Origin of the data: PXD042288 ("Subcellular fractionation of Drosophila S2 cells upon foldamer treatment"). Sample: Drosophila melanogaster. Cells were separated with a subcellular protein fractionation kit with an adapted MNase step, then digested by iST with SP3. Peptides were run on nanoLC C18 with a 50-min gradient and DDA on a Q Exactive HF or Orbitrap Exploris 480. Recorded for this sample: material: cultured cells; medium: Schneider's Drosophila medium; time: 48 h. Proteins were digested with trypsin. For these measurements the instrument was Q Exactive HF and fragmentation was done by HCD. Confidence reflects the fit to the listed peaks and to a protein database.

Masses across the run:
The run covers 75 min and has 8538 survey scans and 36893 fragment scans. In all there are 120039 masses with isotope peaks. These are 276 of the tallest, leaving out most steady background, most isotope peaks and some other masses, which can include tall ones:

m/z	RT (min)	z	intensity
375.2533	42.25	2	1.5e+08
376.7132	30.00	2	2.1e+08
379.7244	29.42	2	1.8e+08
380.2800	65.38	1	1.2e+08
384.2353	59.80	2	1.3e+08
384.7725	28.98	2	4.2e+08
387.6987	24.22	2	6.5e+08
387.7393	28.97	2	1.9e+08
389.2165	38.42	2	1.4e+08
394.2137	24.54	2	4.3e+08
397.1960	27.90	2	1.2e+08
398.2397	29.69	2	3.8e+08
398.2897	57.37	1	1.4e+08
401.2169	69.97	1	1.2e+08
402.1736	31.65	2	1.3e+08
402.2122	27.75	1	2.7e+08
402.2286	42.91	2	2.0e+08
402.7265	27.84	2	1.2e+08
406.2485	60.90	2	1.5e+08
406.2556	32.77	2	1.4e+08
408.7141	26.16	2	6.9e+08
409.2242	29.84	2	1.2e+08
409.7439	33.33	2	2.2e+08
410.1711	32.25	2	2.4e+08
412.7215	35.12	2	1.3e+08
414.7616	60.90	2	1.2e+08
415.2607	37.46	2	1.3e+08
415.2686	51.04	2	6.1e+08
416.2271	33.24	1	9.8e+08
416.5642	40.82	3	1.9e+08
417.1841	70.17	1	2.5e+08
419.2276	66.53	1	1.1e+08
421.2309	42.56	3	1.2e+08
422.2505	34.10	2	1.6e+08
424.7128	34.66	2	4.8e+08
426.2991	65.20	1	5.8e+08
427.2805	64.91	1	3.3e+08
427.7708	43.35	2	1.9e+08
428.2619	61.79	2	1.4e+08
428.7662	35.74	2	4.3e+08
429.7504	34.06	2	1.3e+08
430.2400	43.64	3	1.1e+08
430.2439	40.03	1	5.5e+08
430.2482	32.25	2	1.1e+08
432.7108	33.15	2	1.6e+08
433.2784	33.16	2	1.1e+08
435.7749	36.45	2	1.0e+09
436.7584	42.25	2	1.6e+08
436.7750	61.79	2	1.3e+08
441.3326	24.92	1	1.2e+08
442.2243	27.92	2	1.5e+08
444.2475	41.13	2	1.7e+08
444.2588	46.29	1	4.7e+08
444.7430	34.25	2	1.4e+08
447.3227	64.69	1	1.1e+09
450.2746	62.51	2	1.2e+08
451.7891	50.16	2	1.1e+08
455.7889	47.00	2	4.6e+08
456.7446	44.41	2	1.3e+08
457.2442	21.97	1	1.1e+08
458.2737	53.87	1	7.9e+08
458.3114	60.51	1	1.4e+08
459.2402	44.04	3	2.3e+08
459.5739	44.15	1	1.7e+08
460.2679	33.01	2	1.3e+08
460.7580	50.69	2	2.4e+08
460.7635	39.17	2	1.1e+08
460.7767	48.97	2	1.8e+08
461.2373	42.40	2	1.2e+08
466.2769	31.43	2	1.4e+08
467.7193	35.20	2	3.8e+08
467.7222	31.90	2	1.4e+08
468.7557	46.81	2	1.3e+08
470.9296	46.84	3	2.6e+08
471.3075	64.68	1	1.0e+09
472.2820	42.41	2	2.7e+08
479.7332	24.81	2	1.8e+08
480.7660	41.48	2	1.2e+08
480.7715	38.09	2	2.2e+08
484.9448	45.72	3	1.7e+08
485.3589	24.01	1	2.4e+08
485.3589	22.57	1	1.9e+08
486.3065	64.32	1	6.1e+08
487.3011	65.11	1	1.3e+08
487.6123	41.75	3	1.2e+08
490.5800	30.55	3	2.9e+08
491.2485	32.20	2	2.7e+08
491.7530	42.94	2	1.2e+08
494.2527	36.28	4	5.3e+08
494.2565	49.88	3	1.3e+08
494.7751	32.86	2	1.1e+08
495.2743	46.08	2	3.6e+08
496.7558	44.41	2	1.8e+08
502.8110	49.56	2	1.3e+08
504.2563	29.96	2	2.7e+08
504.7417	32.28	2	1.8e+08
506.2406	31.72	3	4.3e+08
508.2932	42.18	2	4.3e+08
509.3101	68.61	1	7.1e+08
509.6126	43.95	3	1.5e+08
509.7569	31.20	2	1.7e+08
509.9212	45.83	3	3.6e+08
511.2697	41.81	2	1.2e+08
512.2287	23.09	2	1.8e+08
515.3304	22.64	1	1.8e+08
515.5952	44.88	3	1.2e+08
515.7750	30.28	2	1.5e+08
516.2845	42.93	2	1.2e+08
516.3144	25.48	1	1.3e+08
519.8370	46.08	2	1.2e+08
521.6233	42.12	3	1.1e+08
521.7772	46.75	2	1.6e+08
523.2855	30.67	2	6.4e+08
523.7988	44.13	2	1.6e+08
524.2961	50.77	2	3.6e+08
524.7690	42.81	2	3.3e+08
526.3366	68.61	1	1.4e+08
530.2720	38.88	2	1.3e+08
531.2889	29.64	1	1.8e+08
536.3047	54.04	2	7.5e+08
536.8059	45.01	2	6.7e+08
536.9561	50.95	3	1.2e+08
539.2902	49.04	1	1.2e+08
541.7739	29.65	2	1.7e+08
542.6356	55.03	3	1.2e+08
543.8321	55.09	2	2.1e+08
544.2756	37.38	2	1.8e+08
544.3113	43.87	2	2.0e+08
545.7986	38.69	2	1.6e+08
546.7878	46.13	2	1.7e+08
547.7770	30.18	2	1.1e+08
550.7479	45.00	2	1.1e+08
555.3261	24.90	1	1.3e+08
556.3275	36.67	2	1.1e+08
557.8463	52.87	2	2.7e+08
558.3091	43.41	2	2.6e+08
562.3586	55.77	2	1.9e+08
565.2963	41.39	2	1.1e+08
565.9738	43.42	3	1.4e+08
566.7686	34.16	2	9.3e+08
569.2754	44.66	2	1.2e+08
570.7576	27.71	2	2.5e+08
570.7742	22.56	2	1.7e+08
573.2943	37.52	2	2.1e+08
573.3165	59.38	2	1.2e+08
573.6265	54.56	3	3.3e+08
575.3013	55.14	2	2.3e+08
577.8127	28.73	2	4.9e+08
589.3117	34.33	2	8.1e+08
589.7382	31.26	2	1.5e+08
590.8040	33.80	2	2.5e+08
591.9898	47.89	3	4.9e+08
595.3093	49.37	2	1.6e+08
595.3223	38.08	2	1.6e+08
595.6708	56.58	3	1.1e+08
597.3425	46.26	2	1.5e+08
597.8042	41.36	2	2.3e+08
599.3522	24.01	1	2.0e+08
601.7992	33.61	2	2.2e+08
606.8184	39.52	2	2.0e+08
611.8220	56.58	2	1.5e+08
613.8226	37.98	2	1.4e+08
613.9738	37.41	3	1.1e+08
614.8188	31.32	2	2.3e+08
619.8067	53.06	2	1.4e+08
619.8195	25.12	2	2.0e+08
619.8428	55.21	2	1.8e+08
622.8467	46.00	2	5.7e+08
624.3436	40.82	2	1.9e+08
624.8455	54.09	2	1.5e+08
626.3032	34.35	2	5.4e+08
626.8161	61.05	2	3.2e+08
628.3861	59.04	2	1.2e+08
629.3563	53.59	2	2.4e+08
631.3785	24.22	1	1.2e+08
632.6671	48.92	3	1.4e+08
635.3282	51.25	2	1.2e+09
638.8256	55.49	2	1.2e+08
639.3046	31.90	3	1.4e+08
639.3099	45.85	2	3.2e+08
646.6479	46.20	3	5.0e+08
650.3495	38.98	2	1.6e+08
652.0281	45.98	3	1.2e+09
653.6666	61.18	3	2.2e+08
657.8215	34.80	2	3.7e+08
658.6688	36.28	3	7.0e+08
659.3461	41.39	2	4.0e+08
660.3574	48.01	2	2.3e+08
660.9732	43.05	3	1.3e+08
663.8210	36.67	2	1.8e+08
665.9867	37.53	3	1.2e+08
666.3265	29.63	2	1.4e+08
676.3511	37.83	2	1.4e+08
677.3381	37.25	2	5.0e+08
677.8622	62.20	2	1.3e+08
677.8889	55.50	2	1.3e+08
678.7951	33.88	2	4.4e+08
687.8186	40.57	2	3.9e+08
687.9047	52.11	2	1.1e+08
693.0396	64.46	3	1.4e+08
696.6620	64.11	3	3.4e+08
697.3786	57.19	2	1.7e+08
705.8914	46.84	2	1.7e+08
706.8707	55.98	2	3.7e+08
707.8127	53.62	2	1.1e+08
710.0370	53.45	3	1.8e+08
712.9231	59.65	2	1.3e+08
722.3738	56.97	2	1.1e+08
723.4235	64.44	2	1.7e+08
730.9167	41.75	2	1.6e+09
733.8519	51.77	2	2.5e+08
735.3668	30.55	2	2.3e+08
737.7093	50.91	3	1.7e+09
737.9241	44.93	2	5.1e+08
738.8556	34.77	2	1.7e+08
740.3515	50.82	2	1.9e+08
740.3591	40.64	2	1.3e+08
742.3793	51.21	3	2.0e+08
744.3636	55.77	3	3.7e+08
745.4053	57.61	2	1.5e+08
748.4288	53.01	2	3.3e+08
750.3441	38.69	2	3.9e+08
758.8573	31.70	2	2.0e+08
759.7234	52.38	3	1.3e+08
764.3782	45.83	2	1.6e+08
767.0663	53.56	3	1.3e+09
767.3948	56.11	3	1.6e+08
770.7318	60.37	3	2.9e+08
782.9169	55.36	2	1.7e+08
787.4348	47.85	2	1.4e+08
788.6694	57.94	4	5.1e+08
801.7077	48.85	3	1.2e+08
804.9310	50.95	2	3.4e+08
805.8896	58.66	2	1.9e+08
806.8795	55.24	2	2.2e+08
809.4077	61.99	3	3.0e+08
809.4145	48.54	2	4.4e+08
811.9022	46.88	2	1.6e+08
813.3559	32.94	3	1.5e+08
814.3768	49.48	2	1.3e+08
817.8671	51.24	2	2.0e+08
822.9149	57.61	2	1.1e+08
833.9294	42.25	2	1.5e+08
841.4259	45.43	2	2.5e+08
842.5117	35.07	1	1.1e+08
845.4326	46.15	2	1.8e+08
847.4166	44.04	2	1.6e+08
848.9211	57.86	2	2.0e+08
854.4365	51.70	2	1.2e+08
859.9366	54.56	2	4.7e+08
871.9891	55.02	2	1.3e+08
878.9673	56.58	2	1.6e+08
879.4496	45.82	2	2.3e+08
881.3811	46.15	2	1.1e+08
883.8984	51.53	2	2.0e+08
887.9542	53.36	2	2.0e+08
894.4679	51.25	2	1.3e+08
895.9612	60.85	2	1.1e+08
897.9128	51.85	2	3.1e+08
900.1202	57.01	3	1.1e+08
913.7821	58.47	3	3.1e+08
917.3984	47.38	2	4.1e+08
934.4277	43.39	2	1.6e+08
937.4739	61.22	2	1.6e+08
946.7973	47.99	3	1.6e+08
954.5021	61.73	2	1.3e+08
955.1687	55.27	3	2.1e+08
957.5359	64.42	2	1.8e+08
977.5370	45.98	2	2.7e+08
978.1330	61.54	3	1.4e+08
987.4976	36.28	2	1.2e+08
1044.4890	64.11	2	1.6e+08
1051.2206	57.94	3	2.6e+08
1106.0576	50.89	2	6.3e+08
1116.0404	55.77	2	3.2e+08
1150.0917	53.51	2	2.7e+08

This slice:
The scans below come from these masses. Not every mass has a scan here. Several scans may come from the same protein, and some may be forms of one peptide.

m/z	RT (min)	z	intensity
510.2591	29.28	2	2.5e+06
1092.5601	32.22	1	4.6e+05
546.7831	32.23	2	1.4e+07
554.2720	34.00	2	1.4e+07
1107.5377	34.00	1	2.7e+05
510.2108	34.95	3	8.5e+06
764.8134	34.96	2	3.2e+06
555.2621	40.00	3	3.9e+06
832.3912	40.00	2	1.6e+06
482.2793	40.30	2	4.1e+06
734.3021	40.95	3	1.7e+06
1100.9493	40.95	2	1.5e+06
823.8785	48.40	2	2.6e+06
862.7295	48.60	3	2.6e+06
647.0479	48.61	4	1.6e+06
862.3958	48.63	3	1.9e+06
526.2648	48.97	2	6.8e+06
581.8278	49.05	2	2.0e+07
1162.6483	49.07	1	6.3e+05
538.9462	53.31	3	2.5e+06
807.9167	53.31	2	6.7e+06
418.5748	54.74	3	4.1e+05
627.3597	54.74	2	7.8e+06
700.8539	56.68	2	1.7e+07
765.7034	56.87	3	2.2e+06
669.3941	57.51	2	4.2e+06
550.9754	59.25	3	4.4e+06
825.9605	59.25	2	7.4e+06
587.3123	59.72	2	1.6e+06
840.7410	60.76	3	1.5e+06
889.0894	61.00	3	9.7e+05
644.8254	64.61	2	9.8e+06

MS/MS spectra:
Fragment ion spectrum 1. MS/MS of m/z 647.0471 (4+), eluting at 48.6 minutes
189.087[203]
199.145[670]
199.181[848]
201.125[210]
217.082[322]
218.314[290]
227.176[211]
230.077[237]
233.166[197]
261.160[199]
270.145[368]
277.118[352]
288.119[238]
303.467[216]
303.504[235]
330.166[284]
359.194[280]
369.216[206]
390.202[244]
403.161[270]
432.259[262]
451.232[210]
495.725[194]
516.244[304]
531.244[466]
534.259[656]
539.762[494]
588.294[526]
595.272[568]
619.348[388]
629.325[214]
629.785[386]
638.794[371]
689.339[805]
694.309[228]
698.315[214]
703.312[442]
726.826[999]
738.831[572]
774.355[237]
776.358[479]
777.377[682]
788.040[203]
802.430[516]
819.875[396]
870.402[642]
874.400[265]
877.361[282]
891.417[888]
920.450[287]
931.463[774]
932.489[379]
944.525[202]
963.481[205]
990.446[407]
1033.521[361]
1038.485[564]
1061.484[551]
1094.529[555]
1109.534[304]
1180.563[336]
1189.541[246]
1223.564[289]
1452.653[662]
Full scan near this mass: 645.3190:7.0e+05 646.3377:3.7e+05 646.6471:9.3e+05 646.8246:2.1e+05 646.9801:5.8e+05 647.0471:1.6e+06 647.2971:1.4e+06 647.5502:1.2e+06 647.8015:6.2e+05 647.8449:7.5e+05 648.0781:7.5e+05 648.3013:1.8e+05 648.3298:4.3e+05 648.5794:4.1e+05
Interpreted peaks: y3 +WVK (432.259), y6 +ESE (777.377), y7 +N (891.417), y8 +F (1038.485), y9 +A (1109.534), y10 +A (1180.563), b7 (877.361), b8 +L (990.446), b8^2 (495.725), b9 +A (1061.484), b9^2 (531.244), b10 +Q (1189.541), b10^2 (595.272), b11^2 +S (638.794), b12^2 +E (703.312), b13^2 +A (738.831), b14^2 +A (774.355), y7-NH3 (874.400), b11-H2O^2 (629.785), b12-H2O^2 (694.309), int(SEA) (288.119), int(SEW) (403.161)
Top hit: FPHHDNELAQSEAAFNESEWVK
How sure: very strong

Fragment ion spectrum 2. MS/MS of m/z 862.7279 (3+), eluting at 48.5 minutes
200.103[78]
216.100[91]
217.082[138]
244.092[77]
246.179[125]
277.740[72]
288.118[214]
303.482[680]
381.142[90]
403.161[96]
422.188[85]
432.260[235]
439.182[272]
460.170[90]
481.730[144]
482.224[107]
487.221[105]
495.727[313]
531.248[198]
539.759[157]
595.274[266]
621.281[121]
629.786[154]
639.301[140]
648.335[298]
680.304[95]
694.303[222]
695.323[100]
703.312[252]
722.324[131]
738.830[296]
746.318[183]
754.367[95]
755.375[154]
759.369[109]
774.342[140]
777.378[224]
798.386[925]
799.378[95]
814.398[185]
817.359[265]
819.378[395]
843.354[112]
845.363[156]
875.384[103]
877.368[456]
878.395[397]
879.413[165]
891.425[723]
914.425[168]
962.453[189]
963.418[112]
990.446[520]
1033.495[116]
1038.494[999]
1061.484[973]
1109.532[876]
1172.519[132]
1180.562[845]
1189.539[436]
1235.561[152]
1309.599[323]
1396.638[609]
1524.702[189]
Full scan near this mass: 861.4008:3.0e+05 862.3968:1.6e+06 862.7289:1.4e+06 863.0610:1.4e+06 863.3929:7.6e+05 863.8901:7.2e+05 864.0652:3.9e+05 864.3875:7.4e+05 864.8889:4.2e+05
Interpreted peaks: y2 +VK (246.179), y3 +W (432.260), y5 +SE (648.335), y6 +E (777.378), y7 +N (891.425), y8 +F (1038.494), y9 +A (1109.532), y10 +A (1180.562), y11 +E (1309.599), y12 +S (1396.638), y13 +Q (1524.702), y14^2 +A (798.386), b7 (877.368), b7^2 (439.182), b8 +L (990.446), b8^2 (495.727), b9 +A (1061.484), b9^2 (531.248), b10 +Q (1189.539), b10^2 (595.274), b12^2 +SE (703.312), b13^2 +A (738.830), b14^2 +A (774.342), y6-H2O (759.369), b8-NH3^2 (487.221), b10-NH3 (1172.519), b11-H2O^2 (629.786), b12-H2O^2 (694.303), a8 (962.453), a9 (1033.495), int(AQ) (200.103), int(QS) (216.100), int(SE) (217.082), int(NE) (244.092), int(SEA) (288.118), int(SEW) (403.161), int(NESE) (460.170)
Top hit: FPHHDNELAQSEAAFNESEWVK picked at isotope +1
How sure: very strong

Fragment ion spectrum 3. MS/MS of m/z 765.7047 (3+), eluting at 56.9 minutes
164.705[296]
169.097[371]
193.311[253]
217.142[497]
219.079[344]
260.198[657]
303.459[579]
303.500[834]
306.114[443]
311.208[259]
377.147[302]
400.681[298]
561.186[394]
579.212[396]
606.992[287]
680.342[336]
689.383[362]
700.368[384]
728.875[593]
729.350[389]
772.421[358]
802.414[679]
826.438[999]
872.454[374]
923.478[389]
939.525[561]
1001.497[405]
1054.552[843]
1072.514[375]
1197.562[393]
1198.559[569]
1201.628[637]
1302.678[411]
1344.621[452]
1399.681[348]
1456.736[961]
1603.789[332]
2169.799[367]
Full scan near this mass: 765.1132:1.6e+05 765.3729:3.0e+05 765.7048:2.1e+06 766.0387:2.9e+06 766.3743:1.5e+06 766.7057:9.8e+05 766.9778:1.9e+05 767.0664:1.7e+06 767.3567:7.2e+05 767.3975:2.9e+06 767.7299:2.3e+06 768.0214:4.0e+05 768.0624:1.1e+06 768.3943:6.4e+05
Interpreted peaks: y2 +LK (260.198), y7 (689.383), y8 +H (826.438), y9 +I (939.525), y10 +D (1054.552), y11 +F (1201.628), y12 +T (1302.678), y13^2 +P (700.368), y14 +G (1456.736), y14^2 (728.875), y15 +F (1603.789), y15^2 (802.414), b3 +SAM[Oxidation] (306.114), b4 +A (377.147), b6 +SD (579.212), b6-H2O (561.186), int(AM[Oxidation]) (219.079)
Top hit: SAM[Oxidation]ASDIFGPTFDIHTGGVDLK
How sure: very strong

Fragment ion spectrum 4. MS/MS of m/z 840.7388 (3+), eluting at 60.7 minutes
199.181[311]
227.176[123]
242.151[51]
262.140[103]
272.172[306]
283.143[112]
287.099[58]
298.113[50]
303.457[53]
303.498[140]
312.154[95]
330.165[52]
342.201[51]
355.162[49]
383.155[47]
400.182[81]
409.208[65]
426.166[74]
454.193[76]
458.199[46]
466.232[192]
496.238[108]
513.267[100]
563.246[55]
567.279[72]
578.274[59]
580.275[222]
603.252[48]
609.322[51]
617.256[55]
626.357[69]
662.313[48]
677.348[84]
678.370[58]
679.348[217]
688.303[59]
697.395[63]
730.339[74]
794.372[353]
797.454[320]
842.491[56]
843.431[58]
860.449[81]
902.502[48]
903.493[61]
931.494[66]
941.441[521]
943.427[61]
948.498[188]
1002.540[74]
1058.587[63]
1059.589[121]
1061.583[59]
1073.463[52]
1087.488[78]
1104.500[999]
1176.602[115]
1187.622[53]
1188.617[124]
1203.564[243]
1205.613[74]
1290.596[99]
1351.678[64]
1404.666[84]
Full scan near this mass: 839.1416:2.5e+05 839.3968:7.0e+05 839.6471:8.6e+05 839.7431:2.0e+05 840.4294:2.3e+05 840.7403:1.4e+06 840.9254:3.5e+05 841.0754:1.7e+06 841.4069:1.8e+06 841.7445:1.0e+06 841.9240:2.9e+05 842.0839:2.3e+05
Interpreted peaks: y2 +DK (262.140), y3 +F (409.208), y4 +G (466.232), y5 +N (580.275), y6 +V (679.348), y7 +D (794.372), y8 +F (941.441), y9 +Y (1104.500), y10 +V (1203.564), y11 +S (1290.596), y12 +N (1404.666), b2 +II (227.176), b3 +D (342.201), b5 +NG (513.267), b6 +L (626.357), b7 +A (697.395), b8 +Y (860.449), b9 +A (931.494), b10 +A (1002.540), y5-NH3 (563.246), y6-NH3 (662.313), y9-NH3 (1087.488), b5-NH3 (496.238), b6-NH3 (609.322), b8-NH3 (843.431), a2 (199.181), a9 (903.493), int(GLA) (242.151), int(DNG) (287.099), int(IDNG) (400.182), int(YFD) (426.166)
Top hit: IIDNGLAYAANNSVYFDVNGFDK
How sure: very strong

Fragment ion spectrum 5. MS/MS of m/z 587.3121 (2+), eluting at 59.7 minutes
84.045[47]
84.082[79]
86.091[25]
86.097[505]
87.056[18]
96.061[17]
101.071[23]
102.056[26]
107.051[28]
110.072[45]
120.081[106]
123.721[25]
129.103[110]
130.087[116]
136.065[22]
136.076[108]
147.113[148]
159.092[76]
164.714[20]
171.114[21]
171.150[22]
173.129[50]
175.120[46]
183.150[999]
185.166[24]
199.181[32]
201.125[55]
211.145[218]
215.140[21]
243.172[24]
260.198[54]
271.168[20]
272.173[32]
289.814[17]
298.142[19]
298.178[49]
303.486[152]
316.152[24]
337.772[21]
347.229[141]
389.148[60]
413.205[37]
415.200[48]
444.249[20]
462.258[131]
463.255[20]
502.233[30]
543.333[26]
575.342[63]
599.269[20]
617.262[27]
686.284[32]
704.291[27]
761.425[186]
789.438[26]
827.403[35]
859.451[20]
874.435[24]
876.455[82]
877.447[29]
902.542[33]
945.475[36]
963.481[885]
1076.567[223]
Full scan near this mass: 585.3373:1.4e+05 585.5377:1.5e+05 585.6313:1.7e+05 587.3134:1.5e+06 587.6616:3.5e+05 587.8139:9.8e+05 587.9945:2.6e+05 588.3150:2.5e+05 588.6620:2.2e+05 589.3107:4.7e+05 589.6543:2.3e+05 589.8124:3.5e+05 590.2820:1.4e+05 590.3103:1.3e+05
Interpreted peaks: y1 +K (147.113), y2 +L (260.198), y3 +S (347.229), y4 +D (462.258), y5 +L (575.342), y6 +W (761.425), y7 +D (876.455), y8 +S (963.481), y9 +I (1076.567), b2 +PI (211.145), b3 +S (298.178), b4 +D (413.205), b7 +WLD (827.403), y1-H2O (129.103), y1-NH3 (130.087), y2-NH3 (243.172), y4-H2O (444.249), y8-H2O (945.475), a2 (183.150), int(IS-CO) (173.129), int(IS) (201.125), int(ISD-H2O) (298.142), int(ISD) (316.152), int(SDW) (389.148), int(DWL) (415.200), int(ISDW) (502.233), imm K-NH3 (84.082), imm L/I (86.097), imm W (159.092)
Top hit: PISDWLDSLK
How sure: very strong

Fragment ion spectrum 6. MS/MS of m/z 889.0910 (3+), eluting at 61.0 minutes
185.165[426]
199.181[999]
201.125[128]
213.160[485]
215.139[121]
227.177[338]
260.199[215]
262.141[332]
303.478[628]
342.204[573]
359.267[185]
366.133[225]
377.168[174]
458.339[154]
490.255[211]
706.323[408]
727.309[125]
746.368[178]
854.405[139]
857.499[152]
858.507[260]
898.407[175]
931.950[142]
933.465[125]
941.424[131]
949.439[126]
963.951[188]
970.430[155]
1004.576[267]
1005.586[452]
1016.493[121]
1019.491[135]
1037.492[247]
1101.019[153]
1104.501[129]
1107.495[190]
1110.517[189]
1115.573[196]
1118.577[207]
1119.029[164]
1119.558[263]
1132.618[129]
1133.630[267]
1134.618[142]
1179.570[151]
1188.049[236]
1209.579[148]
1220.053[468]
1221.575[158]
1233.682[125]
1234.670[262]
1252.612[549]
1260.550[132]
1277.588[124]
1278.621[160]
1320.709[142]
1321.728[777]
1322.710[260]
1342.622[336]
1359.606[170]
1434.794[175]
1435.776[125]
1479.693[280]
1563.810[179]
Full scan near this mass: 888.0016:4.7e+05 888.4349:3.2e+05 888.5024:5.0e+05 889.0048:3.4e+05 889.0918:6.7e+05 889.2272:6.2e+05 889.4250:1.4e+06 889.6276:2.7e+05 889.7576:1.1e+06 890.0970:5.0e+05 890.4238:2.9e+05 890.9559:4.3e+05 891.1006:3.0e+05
Interpreted peaks: y2 +DK (262.141), y3 +D (377.168), y4 +I (490.255), y6 +TD (706.323), y8 +NI (933.465), y10 +VM[Oxidation] (1179.570), y11 +Y (1342.622), y12 +H (1479.693), y16^2 (963.951), y17^2 +F (1037.492), y18^2 +Y (1119.029), y20^2 +SD (1220.053), b2 +IL (227.177), y9-CH4SO (1016.493), y10-CH4SO (1115.573), y16-CH4SO^2 (931.950), y18-NH3^2 (1110.517), y20-CH4SO^2 (1188.049), a2 (199.181), int(SDY) (366.133)
Top hit: ILSDYFGYNIHYVM[Oxidation]NITDIDDK
How sure: very strong

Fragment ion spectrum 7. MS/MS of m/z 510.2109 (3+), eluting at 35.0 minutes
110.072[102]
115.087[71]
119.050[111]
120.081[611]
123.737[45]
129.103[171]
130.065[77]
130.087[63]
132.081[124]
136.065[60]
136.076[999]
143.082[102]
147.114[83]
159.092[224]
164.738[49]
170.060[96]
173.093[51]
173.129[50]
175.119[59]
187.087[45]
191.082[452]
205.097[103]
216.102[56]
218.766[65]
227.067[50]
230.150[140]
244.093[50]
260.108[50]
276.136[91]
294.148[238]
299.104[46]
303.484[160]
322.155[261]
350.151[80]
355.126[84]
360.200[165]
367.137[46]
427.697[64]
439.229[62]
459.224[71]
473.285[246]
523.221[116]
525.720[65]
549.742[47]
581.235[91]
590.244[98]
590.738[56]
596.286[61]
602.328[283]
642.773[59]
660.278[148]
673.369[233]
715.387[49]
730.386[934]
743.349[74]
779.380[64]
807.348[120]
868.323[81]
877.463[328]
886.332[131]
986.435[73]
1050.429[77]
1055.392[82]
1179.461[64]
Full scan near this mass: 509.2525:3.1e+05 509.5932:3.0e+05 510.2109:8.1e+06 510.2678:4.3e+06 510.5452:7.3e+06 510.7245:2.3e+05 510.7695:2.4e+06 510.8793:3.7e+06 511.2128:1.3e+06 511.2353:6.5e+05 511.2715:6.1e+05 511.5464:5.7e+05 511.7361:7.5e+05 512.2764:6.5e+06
Interpreted peaks: y1 +K (147.114), y2 +M[Oxidation] (294.148), y4 +ND (523.221), y5 +H (660.278), y6 +F (807.348), y8 +DQ (1050.429), y8^2 (525.720), y9 +E (1179.461), y9^2 (590.244), b2 +YW (350.151), y1-H2O (129.103), y1-NH3 (130.087), y2-CH4SO (230.150), y2-H2O (276.136), y4-CH4SO (459.224), y6-CH4SO (743.349), y8-CH4SO (986.435), y9-H2O^2 (581.235), a2 (322.155), int(HND) (367.137), imm H (110.072), imm F (120.081), imm Y (136.076), imm W (159.092)
Top hit: YWEDQFHNDM[Oxidation]K
How sure: very strong
Probably mixed in: AAFGAEIGQR (2+, m/z 510.27): b2 (143.082), y1 (175.119), y3 (360.200), y4 (473.285), y5 (602.328), y6 (673.369), y7 (730.386)

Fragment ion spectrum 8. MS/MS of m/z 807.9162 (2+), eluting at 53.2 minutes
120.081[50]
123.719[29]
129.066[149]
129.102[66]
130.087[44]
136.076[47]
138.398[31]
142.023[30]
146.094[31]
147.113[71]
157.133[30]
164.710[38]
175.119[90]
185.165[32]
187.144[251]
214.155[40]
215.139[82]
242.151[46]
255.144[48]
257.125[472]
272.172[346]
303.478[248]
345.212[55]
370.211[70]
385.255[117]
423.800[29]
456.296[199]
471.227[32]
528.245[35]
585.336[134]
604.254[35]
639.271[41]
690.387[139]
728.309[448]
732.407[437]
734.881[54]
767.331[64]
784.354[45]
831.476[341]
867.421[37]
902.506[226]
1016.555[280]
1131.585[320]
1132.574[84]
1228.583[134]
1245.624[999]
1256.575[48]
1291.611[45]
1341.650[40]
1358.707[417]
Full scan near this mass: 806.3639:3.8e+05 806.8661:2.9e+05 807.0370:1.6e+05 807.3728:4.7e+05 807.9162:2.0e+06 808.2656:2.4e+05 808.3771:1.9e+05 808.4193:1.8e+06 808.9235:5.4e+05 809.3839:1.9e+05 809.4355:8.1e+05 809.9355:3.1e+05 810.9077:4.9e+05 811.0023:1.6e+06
Interpreted peaks: y1 +R (175.119), y2 +P (272.172), y3 +L (385.255), y4 +A (456.296), y5 +E (585.336), y6 +F (732.407), y7 +V (831.476), y8 +A (902.506), y9 +N (1016.555), y10 +D (1131.585), y11 +N (1245.624), y12 +I (1358.707), b2 +GA (129.066), b3 +Q (257.125), b4 +I (370.211), b8 (784.354), y2-NH3 (255.144), y13-H2O^2 (734.881), b8-NH3 (767.331), int(QI-CO) (214.155), int(QI) (242.151), imm F (120.081)
Top hit: GAQINDNAVFEALPR
How sure: very strong

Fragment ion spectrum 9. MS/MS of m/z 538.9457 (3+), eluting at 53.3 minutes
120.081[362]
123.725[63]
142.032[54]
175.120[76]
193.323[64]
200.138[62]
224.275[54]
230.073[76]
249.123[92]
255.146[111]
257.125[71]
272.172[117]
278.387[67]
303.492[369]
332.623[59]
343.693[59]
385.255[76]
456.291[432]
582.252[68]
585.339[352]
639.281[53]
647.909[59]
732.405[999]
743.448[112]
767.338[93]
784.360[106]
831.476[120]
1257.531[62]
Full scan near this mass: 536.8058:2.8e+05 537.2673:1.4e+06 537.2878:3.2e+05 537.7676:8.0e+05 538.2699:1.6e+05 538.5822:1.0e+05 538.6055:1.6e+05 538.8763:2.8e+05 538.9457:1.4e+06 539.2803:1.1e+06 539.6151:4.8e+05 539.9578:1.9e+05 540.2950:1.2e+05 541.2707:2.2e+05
The same neutral mass as scan 8, at another charge and at about the same time. Shared peaks include scan 8's b8, y1, y2, y3, y4, y5, y6 and y7.
Interpreted peaks: y1 +R (175.120), y2 +P (272.172), y3 +L (385.255), y4 +A (456.291), y5 +E (585.339), y6 +F (732.405), y7 +V (831.476), b3 +GAQ (257.125), b8 (784.360), y2-NH3 (255.146), b6-NH3 (582.252), b8-NH3 (767.338), imm F (120.081)
Top hit: GAQINDNAVFEALPR
How sure: very strong

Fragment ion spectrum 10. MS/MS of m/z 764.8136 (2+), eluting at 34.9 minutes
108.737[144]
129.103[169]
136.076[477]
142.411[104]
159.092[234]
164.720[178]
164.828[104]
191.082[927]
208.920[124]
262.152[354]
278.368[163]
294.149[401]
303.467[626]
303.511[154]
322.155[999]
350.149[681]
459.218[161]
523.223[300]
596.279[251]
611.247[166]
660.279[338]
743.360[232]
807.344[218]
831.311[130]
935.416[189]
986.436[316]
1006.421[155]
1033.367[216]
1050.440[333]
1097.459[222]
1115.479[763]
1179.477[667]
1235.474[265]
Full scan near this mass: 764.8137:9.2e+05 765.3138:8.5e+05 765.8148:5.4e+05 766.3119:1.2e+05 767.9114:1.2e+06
Same neutral mass as scan 7, at another charge and at about the same time. Recurring here: scan 7's b2, y2, y4, y5, y6, y8 and y9.
Interpreted peaks: y2 +M[Oxidation]K (294.149), y4 +ND (523.223), y5 +H (660.279), y6 +F (807.344), y7 +Q (935.416), y8 +D (1050.440), y9 +E (1179.477), b2 +YW (350.149), b7 (1006.421), b9 +ND (1235.474), y1-H2O (129.103), y4-CH4SO (459.218), y5-CH4SO (596.279), y8-CH4SO (986.436), y9-CH4SO (1115.479), a2 (322.155), imm Y (136.076), imm W (159.092)
Top hit: YWEDQFHNDM[Oxidation]K
How sure: very strong

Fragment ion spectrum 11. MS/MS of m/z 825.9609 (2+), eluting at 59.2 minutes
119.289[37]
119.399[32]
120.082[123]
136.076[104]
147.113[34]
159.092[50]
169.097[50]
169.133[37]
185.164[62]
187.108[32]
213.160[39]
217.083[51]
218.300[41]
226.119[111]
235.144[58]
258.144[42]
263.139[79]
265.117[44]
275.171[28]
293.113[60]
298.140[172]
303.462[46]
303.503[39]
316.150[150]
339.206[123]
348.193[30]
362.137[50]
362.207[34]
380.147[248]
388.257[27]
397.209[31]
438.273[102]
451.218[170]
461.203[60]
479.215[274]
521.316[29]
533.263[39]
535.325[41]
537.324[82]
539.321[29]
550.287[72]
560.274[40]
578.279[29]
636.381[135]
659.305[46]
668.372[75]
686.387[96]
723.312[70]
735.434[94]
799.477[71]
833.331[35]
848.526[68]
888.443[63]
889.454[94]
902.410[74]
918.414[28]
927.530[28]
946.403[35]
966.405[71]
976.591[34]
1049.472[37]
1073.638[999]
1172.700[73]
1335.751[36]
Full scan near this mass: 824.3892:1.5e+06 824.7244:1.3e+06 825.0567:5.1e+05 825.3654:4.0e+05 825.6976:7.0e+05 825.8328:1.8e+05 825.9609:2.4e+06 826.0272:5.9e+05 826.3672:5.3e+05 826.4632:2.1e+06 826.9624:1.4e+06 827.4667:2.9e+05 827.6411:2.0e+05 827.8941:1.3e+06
Interpreted peaks: y1 +K (147.113), y2 +Q (275.171), y3 +I (388.257), y4 +F (535.325), y5 +T (636.381), y6 +V (735.434), y7 +I (848.526), y8 +Q (976.591), y9 +P (1073.638), y9^2 (537.324), y10 +V (1172.700), y11 +Y (1335.751), b2 +VS (187.108), b3 +E (316.150), b4 +Y (479.215), b5 +V (578.279), y2-NH3 (258.144), b2-H2O (169.097), b3-H2O (298.140), b4-H2O (461.203), b5-H2O (560.274), a4 (451.218), a5 (550.287), int(IV-CO) (185.164), int(IV) (213.160), int(SE) (217.083), int(PQ) (226.119), int(YV-CO) (235.144), int(YV) (263.139), int(EY-CO) (265.117), int(EY) (293.113), int(PQI) (339.206), int(VTF) (348.193), int(SEY-H2O) (362.137), int(TFI) (362.207), int(SEY) (380.147), int(VPQI) (438.273), int(PQIVT) (539.321), int(PQIVTF) (686.387), imm F (120.082), imm Y (136.076)
Top hit: VSEYVPQIVTFIQK
How sure: very strong

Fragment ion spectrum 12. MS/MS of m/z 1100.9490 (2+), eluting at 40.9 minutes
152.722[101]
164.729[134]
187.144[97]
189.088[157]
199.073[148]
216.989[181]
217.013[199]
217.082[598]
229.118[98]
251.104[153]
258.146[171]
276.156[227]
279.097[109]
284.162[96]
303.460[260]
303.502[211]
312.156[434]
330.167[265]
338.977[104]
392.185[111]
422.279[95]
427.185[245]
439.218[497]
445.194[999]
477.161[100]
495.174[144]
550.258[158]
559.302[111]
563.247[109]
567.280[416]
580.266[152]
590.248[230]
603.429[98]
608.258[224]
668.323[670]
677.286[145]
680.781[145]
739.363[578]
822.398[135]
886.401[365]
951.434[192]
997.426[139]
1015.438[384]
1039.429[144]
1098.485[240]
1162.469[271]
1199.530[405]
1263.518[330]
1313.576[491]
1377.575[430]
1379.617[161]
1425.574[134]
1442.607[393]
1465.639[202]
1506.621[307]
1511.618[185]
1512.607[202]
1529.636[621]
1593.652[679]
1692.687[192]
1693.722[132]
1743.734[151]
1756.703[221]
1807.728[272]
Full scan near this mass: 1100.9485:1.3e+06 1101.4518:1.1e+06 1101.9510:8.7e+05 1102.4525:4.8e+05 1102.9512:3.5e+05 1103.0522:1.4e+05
Interpreted peaks: y2 +EK (276.156), y3 +Y (439.218), y4 +Q (567.280), y5 +T (668.323), y6 +A (739.363), y7 +M[Oxidation] (886.401), y8 +E (1015.438), y9 +M[Oxidation] (1162.469), y10 +T (1263.518), y11 +N (1377.575), y12 +E (1506.621), y13 +S (1593.652), y14 +Y (1756.703), b2 +DT (217.082), b3 +L (330.167), b4 +D (445.194), b5 +Y (608.258), b9 (1039.429), y2-H2O (258.146), y4-NH3 (550.258), y7-CH4SO (822.398), y8-H2O (997.426), y9-CH4SO (1098.485), y10-CH4SO (1199.530), y11-CH4SO (1313.576), y11-NH3^2 (680.781), y12-CH4SO (1442.607), y13-CH4SO (1529.636), y15-CH4SO (1807.728), b2-H2O (199.073), b3-H2O (312.156), b4-H2O (427.185), b5-H2O (590.248), b6-H2O (677.286), a2 (189.088), a5 (580.266), int(LD) (229.118), int(YS) (251.104), int(DY) (279.097), int(LDY) (392.185), int(DYSE) (495.174)
Top hit: DTLDYSENTM[Oxidation]EM[Oxidation]ATQYEK
How sure: very strong

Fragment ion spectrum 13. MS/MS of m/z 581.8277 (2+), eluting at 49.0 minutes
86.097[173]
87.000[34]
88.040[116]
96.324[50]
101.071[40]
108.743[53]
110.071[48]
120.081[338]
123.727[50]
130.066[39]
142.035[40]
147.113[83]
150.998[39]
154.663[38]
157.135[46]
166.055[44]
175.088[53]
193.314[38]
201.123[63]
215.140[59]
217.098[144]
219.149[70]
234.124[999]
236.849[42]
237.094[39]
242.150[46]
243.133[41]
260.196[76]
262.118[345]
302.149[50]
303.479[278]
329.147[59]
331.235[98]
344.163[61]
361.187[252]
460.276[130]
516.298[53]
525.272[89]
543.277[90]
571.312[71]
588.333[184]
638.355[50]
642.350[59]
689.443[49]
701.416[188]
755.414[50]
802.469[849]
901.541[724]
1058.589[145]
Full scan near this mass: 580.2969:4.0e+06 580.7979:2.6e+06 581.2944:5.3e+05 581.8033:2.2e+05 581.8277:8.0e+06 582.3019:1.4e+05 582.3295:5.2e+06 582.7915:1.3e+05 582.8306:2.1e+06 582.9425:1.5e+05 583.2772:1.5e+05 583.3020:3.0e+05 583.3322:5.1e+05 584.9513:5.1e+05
Interpreted peaks: y1 +K (147.113), y2 +L (260.196), y3 +A (331.235), y4 +E (460.276), y5 +Q (588.333), y6 +I (701.416), y7 +T (802.469), y8 +V (901.541), b2 +NF (262.118), b3 +V (361.187), y5-NH3 (571.312), y9-NH3^2 (516.298), b3-NH3 (344.163), a2 (234.124), int(VT) (201.123), int(TI) (215.140), int(IQ) (242.150), int(QEA) (329.147), imm L/I (86.097), imm Q (101.071), imm F (120.081)
Top hit: NFVTIQEALK
How sure: very strong

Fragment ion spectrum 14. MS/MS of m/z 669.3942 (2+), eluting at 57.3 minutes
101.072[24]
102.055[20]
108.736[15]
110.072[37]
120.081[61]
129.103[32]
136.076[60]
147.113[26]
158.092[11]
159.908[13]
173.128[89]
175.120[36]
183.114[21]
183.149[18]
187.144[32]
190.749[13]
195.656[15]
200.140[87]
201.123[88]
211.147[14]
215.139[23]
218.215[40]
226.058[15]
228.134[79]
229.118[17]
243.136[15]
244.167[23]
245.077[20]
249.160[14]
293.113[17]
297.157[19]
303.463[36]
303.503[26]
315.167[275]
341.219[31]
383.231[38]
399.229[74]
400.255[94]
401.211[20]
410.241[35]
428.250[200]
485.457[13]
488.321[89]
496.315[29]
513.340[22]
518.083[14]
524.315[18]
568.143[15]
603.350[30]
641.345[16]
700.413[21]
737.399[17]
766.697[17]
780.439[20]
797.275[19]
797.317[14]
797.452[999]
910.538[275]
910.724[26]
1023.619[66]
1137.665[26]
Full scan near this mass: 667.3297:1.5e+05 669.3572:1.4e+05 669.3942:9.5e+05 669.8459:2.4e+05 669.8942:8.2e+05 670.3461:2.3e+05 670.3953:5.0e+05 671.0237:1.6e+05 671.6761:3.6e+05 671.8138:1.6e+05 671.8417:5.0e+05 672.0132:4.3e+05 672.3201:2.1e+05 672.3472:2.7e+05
Interpreted peaks: y1 +R (175.120), y4 +VLT (488.321), y5 +D (603.350), y7 +PP (797.452), y7^2 (399.229), y8 +L (910.538), y9 +I (1023.619), y10 +N (1137.665), b2 +SL (201.123), b3 +N (315.167), b4 +I (428.250), y1-NH3 (158.092), b2-H2O (183.114), b3-H2O (297.157), b4-H2O (410.241), a2 (173.128), a4 (400.255), int(LT-CO) (187.144), int(LN-CO) (200.140), int(LT) (215.139), int(LN) (228.134), int(LNI) (341.219)
Top hit: SLNILPPDVLTR
How sure: very strong

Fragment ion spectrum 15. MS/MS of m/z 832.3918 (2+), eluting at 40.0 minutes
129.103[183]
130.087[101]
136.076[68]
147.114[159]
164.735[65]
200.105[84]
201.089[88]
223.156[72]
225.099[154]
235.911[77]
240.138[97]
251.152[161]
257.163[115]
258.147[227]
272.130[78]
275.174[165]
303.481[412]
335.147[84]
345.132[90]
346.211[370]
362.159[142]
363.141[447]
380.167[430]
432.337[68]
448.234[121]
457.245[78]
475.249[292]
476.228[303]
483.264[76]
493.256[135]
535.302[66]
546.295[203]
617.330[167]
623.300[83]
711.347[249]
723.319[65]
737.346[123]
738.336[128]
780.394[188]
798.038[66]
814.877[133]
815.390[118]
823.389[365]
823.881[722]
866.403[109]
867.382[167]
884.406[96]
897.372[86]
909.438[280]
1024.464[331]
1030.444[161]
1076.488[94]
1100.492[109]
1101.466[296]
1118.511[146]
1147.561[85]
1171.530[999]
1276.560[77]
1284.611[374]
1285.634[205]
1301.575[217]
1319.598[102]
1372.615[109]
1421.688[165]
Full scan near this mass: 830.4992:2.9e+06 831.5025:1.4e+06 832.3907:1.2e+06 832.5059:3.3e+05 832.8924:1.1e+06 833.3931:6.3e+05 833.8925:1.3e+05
Interpreted peaks: y1 +K (147.114), y2 +Q (275.174), y3 +A (346.211), y4 +E (475.249), y5 +A (546.295), y6 +A (617.330), y7 +Y (780.394), y8 +E (909.438), y9 +D (1024.464), y10 +F (1171.530), y11 +L (1284.611), y12 +H (1421.688), y12^2 (711.347), b3 +QNH (380.167), b4 +L (493.256), b7 +FDE (884.406), b9 +YA (1118.511), y1-H2O (129.103), y1-NH3 (130.087), y2-H2O (257.163), y2-NH3 (258.147), y4-H2O (457.245), b2-H2O (225.099), b3-H2O (362.159), b3-NH3 (363.141), b4-NH3 (476.228), b5-NH3 (623.300), b6-H2O (737.346), b6-NH3 (738.336), b7-NH3 (867.382), b8-NH3 (1030.444), b9-H2O (1100.492), b9-NH3 (1101.466), b11-NH3 (1301.575), b12-NH3 (1372.615), precursor-H2O^2 (823.389), precursor-NH3^2 (823.881), int(AQ) (200.105), int(AE) (201.089), int(HL-CO) (223.156), int(HL) (251.152), imm Y (136.076)
Top hit: QNHLFDEYAAEAQK
How sure: very strong

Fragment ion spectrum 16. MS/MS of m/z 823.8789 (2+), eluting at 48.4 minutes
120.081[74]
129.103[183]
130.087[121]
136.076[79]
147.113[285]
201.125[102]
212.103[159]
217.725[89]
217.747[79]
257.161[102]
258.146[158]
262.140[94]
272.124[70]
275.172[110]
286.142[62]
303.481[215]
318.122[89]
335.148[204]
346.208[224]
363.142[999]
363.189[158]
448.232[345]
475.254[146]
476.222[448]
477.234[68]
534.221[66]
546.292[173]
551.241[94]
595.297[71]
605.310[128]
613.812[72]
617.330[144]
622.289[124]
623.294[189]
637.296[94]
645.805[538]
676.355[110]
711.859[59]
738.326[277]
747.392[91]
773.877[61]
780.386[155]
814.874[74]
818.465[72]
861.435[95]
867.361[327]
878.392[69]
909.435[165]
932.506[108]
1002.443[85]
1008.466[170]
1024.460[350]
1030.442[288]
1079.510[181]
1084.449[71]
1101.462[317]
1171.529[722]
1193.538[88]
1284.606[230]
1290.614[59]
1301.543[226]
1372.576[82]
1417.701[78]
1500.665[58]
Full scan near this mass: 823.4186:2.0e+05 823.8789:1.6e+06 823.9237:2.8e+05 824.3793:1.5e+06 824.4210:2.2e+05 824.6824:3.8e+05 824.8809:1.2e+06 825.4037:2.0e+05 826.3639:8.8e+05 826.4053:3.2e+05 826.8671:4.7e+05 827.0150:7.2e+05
Compared with scan 15, this peptide measures about 17.03 Da lighter. Recurring here: that scan's y4, y5, y6, y7, y8, y9, y10 and y11. Moved by the same mass: scan 15's b3 to 363.142, b4 to 476.222, b7 to 867.361, b9 to 1101.462.
Interpreted peaks: y1 +K (147.113), y2 +Q (275.172), y3 +A (346.208), y4 +E (475.254), y5 +A (546.292), y6 +A (617.330), y7 +Y (780.386), y8 +E (909.435), y9 +D (1024.460), y10 +F (1171.529), y11 +L (1284.606), b3 +[Gln->pyro-Glu]-QNH (363.142), b4 +L (476.222), b5 +F (623.294), b6 +D (738.326), b7 +E (867.361), b8 +Y (1030.442), b9 +A (1101.462), b9^2 (551.241), b11 +AE (1301.543), b12 +A (1372.576), b13 +Q (1500.665), y1-H2O (129.103), y1-NH3 (130.087), y2-H2O (257.161), y2-NH3 (258.146), b9-NH3 (1084.449), a3 (335.148), a4 (448.232), a5 (595.297), precursor-H2O^2 (814.874), int(AAE) (272.124), imm F (120.081), imm Y (136.076)
Top hit: [Gln->pyro-Glu]-QNHLFDEYAAEAQK
How sure: very strong

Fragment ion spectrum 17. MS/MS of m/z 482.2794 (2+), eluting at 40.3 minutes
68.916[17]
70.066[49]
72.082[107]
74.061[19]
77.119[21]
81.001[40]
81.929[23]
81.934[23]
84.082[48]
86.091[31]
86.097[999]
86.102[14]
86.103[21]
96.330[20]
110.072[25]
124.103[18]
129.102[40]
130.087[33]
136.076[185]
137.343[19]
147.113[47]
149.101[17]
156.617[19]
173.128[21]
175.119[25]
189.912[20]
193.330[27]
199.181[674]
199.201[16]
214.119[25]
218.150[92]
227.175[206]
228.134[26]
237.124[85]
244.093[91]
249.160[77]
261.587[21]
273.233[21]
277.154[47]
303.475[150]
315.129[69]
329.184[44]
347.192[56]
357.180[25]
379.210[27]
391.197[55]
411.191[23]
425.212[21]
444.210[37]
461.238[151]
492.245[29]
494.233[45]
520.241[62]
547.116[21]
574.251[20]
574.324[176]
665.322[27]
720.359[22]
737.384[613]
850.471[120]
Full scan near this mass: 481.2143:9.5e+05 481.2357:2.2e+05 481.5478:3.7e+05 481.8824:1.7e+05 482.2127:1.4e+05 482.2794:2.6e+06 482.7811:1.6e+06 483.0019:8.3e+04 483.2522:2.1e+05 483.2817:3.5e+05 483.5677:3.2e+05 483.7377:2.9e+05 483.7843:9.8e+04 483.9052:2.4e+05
Interpreted peaks: y1 +K (147.113), y2 +A (218.150), y3 +E (347.192), y4 +N (461.238), y5 +L (574.324), y6 +Y (737.384), y7 +L (850.471), b2 +LL (227.175), y1-H2O (129.102), y1-NH3 (130.087), y3-H2O (329.184), y4-NH3 (444.210), y6-NH3 (720.359), a2 (199.181), int(LN) (228.134), int(NE) (244.093), int(LY-CO) (249.160), int(LY) (277.154), int(NEA) (315.129), int(LNE) (357.180), int(YLN) (391.197), int(YLNE) (520.241), imm K-NH3 (84.082), imm L/I (86.097), imm Y (136.076)
Top hit: LLYLNEAK
How sure: very strong

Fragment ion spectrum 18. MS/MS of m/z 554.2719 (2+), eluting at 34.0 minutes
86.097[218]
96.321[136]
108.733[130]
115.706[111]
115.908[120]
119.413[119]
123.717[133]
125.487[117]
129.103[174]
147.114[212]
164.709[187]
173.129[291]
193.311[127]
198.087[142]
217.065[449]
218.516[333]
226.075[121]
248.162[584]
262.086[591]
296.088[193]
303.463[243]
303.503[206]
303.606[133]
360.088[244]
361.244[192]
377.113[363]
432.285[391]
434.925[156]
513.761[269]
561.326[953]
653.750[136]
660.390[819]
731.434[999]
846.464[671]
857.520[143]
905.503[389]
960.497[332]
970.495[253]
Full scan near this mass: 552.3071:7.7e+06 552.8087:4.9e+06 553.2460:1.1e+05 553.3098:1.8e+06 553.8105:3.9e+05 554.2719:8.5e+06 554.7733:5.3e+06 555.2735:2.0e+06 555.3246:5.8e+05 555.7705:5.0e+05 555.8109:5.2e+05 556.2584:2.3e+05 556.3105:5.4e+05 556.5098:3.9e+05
Interpreted peaks: y1 +K (147.114), y2 +T (248.162), y3 +L (361.244), y4 +A (432.285), y5 +E (561.326), y6 +V (660.390), y7 +A (731.434), y8 +D (846.464), y9 +N (960.497), b2 +M[Oxidation]N (262.086), b3 +D (377.113), y1-H2O (129.103), b2-CH4SO (198.087), b3-NH3 (360.088), imm L/I (86.097)
Top hit: M[Oxidation]NDAVEALTK
How sure: very strong

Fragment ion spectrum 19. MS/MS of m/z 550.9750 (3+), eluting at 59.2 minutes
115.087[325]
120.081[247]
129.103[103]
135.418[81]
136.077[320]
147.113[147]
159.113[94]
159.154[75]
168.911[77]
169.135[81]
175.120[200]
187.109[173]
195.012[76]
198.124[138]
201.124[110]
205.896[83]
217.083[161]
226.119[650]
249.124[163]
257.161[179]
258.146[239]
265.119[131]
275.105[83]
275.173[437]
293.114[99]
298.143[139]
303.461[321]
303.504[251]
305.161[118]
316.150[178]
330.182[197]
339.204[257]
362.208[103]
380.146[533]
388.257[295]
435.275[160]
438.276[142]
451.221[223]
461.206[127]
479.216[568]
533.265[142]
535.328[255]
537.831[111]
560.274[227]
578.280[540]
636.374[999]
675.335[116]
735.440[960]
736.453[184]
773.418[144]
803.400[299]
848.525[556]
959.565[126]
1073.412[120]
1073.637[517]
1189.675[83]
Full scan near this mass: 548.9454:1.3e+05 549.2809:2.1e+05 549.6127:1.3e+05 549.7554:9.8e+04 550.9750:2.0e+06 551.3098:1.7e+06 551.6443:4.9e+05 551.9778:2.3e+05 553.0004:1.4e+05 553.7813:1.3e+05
The same neutral mass as scan 11, at another charge and at about the same time. The peaks in common include that scan's y1, y2, y3, y4, y5, y6, y7 and y9.
Interpreted peaks: y1 +K (147.113), y2 +Q (275.173), y3 +I (388.257), y4 +F (535.328), y5 +T (636.374), y6 +V (735.440), y7 +I (848.525), y9 +PQ (1073.637), b2 +VS (187.109), b3 +E (316.150), b4 +Y (479.216), b5 +V (578.280), b6 +P (675.335), b7 +Q (803.400), y1-H2O (129.103), y2-H2O (257.161), y2-NH3 (258.146), y8-NH3 (959.565), b3-H2O (298.143), b4-H2O (461.206), b5-H2O (560.274), a2 (159.113), a4 (451.221), int(PQ-CO) (198.124), int(VT) (201.124), int(SE) (217.083), int(PQ) (226.119), int(TF) (249.124), int(EY-CO) (265.119), int(EY-H2O) (275.105), int(EY) (293.114), int(PQI) (339.204), int(TFI) (362.208), int(SEY) (380.146), int(VPQI) (438.276), imm F (120.081), imm Y (136.077)
Top hit: VSEYVPQIVTFIQK
How sure: very strong

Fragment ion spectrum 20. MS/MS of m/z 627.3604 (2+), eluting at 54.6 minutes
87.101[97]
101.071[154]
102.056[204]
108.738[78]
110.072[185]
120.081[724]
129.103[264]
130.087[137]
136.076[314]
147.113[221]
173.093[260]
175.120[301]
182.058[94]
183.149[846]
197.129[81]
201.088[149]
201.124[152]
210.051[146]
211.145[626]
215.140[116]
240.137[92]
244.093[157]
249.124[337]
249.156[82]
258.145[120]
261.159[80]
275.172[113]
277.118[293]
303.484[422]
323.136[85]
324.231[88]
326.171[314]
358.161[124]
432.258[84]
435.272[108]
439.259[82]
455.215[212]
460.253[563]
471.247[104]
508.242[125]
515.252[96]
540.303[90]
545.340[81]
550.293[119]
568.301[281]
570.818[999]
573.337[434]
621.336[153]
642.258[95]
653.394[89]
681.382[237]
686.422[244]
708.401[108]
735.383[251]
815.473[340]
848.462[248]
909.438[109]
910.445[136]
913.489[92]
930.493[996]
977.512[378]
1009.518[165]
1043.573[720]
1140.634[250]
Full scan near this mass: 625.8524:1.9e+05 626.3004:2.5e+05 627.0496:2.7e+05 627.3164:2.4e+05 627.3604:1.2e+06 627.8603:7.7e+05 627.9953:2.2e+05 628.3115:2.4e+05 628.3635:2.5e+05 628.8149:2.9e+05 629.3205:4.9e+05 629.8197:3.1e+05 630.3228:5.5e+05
Interpreted peaks: y1 +K (147.113), y2 +Q (275.172), y4 +GQ (460.253), y5 +L (573.337), y6 +L (686.422), y7 +E (815.473), y8 +D (930.493), y9 +L (1043.573), y10 +P (1140.634), y10^2 (570.818), b2 +LP (211.145), b3 +L (324.231), b4 +D (439.259), b5 +E (568.301), b6 +L (681.382), y1-H2O (129.103), y1-NH3 (130.087), y2-NH3 (258.145), b5-H2O (550.293), a2 (183.149), a5 (540.303), int(PLD) (326.171), int(LDE) (358.161), int(PLDE) (455.215), int(LDEL) (471.247), imm Q (101.071), imm E (102.056)
Top hit: LPLDELLGQQK
How sure: very strong
Probably mixed in: FEELNADLFR (2+, m/z 627.31): y1 (175.120), b2 (277.118), y3 (435.272), y5 (621.336), y6 (735.383), y7 (848.462), y8 (977.512)

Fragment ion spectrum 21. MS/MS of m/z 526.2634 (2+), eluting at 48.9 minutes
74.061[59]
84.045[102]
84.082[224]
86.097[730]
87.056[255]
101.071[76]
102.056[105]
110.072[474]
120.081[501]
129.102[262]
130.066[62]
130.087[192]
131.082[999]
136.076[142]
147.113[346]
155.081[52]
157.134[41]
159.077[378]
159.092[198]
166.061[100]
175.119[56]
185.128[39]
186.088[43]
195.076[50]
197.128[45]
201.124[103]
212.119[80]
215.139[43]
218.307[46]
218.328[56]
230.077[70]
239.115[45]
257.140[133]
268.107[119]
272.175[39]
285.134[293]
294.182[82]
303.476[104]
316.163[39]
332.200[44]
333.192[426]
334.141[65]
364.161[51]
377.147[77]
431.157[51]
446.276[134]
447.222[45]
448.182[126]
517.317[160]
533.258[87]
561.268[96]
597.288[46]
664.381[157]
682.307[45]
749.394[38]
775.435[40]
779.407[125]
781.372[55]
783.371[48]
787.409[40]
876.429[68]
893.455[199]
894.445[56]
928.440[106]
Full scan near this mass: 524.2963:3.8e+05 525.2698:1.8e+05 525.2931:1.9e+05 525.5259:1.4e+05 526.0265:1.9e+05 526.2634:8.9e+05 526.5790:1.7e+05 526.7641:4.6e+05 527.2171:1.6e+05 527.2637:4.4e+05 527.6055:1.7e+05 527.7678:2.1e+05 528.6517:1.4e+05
Interpreted peaks: y1 +K (147.113), y2 +W (333.192), y3 +L (446.276), y4 +A (517.317), y5 +F (664.381), y6 +D (779.407), y7 +N (893.455), y7^2 (447.222), b2 +SA (159.077), y1-H2O (129.102), y1-NH3 (130.087), y2-NH3 (316.163), y7-NH3 (876.429), a2 (131.082), int(AL-CO) (157.134), int(AL) (185.128), int(AN) (186.088), int(ND) (230.077), int(FAL) (332.200), int(DFA) (334.141), int(NDF) (377.147), int(ANDF) (448.182), imm K-NH3 (84.082), imm L/I (86.097), imm N (87.056), imm F (120.081), imm W (159.092)
Top hit: SANDFALWK
How sure: very strong

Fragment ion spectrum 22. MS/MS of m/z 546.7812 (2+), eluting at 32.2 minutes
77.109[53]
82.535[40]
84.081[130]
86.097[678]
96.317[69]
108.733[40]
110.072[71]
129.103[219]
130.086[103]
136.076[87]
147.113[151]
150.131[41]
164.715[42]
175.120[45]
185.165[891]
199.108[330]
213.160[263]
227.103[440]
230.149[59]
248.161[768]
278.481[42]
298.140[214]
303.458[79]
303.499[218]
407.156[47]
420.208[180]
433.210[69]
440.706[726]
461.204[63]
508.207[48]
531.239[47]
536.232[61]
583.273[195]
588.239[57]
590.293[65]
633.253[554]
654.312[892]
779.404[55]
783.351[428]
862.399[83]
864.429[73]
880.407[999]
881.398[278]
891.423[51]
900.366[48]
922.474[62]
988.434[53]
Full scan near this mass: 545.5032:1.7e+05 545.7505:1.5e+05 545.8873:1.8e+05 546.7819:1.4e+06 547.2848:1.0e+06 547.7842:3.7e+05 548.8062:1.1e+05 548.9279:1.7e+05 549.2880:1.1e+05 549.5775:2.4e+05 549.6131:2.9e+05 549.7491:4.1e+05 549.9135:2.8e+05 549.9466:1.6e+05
Interpreted peaks: y1 +K (147.113), y2 +T (248.161), y4 +GD (420.208), y5 +Y (583.273), y6 +A (654.312), y7 +E (783.351), y8 +P (880.407), y8^2 (440.706), b2 +LV (213.160), y1-H2O (129.103), y1-NH3 (130.086), y2-H2O (230.149), y8-H2O (862.399), a2 (185.165), int(PE-CO) (199.108), int(PE) (227.103), int(PEA) (298.140), int(AYGD) (407.156), int(PEAY) (461.204), int(PEAYGD) (633.253), imm K-NH3 (84.081), imm L/I (86.097), imm Y (136.076)
Top hit: LVPEAYGDTK
How sure: very strong

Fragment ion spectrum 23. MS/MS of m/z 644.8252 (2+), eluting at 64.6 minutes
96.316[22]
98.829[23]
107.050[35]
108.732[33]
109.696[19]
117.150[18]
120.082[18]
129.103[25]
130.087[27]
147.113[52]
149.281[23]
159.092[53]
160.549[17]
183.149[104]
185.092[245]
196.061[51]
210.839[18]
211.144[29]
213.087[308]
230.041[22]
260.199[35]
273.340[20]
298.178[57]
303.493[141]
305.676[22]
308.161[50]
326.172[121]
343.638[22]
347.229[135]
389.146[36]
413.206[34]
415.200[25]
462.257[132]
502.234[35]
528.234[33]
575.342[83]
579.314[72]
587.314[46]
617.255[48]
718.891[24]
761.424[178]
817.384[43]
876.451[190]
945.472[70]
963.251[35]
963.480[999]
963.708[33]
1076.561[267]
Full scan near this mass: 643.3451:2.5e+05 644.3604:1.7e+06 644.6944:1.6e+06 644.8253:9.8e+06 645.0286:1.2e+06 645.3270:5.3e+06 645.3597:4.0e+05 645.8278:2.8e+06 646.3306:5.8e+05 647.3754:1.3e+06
Against scan 5, this peptide measures about 115.03 Da heavier. Recurring here: scan 5's y2, y3, y4, y5, y6, y7, y8 and y9. Moved by the same mass: scan 5's b2 to 326.172 (b3 here), b3 to 413.206 (b4 here), b4 to 528.234 (b5 here).
Interpreted peaks: y1 +K (147.113), y2 +L (260.199), y3 +S (347.229), y4 +D (462.257), y5 +L (575.342), y6 +W (761.424), y7 +D (876.451), y8 +S (963.480), y9 +I (1076.561), y10^2 +P (587.314), b2 +DP (213.087), b3 +I (326.172), b4 +S (413.206), b5 +D (528.234), y1-H2O (129.103), y1-NH3 (130.087), y8-H2O (945.472), b3-H2O (308.161), a2 (185.092), a3 (298.178), int(PI-CO) (183.149), int(PI) (211.144), int(SDW) (389.146), int(DWL) (415.200), int(ISDW) (502.234), imm W (159.092)
Top hit: DPISDWLDSLK
How sure: very strong

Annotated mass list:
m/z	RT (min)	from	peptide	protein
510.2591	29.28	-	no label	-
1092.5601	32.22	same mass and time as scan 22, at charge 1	LVPEAYGDTK	CysRS
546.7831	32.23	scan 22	LVPEAYGDTK	CysRS
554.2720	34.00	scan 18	M[Oxidation]NDAVEALTK	CysRS
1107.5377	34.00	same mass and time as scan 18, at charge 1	M[Oxidation]NDAVEALTK	CysRS
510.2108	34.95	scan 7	YWEDQFHNDM[Oxidation]K	CysRS
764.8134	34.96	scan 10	YWEDQFHNDM[Oxidation]K	CysRS
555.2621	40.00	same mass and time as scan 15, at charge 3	QNHLFDEYAAEAQK	CysRS
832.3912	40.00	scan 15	QNHLFDEYAAEAQK	CysRS
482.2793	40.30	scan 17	LLYLNEAK	CysRS
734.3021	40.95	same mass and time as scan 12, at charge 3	DTLDYSENTM[Oxidation]EM[Oxidation]ATQYEK	CysRS
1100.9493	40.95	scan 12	DTLDYSENTM[Oxidation]EM[Oxidation]ATQYEK	CysRS
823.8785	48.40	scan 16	[Gln->pyro-Glu]-QNHLFDEYAAEAQK	CysRS
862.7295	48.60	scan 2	FPHHDNELAQSEAAFNESEWVK picked at isotope +1	CysRS
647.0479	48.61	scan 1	FPHHDNELAQSEAAFNESEWVK	CysRS
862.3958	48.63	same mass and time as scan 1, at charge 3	FPHHDNELAQSEAAFNESEWVK	CysRS
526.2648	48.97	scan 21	SANDFALWK	CysRS
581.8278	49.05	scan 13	NFVTIQEALK	CysRS
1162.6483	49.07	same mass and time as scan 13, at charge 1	NFVTIQEALK	CysRS
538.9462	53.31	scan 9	GAQINDNAVFEALPR	CysRS
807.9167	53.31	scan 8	GAQINDNAVFEALPR	CysRS
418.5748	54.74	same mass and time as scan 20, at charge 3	LPLDELLGQQK	CysRS
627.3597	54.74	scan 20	LPLDELLGQQK	CysRS
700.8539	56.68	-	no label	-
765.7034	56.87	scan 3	SAM[Oxidation]ASDIFGPTFDIHTGGVDLK	CysRS
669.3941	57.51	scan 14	SLNILPPDVLTR	CysRS
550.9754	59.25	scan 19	VSEYVPQIVTFIQK	CysRS
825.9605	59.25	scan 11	VSEYVPQIVTFIQK	CysRS
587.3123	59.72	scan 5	PISDWLDSLK	CysRS
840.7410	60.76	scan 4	IIDNGLAYAANNSVYFDVNGFDK	CysRS
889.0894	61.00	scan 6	ILSDYFGYNIHYVM[Oxidation]NITDIDDK	CysRS
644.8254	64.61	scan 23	DPISDWLDSLK	CysRS

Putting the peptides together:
- Scans 1, 2, 3, 4, 5, 6, 7, 8, 9, 10, 11, 12, 13, 14, 15, 16, 17, 18, 19, 20, 21, 22 and 23: 18 peptides of Cysteine--tRNA ligase, cytoplasmic (CysRS, Q7KN90). These scans cover residues 71-92, 99-123, 152-161, 176-269, 278-287, 308-316, 341-384, 405-414 and 432-449 of its 741 residues.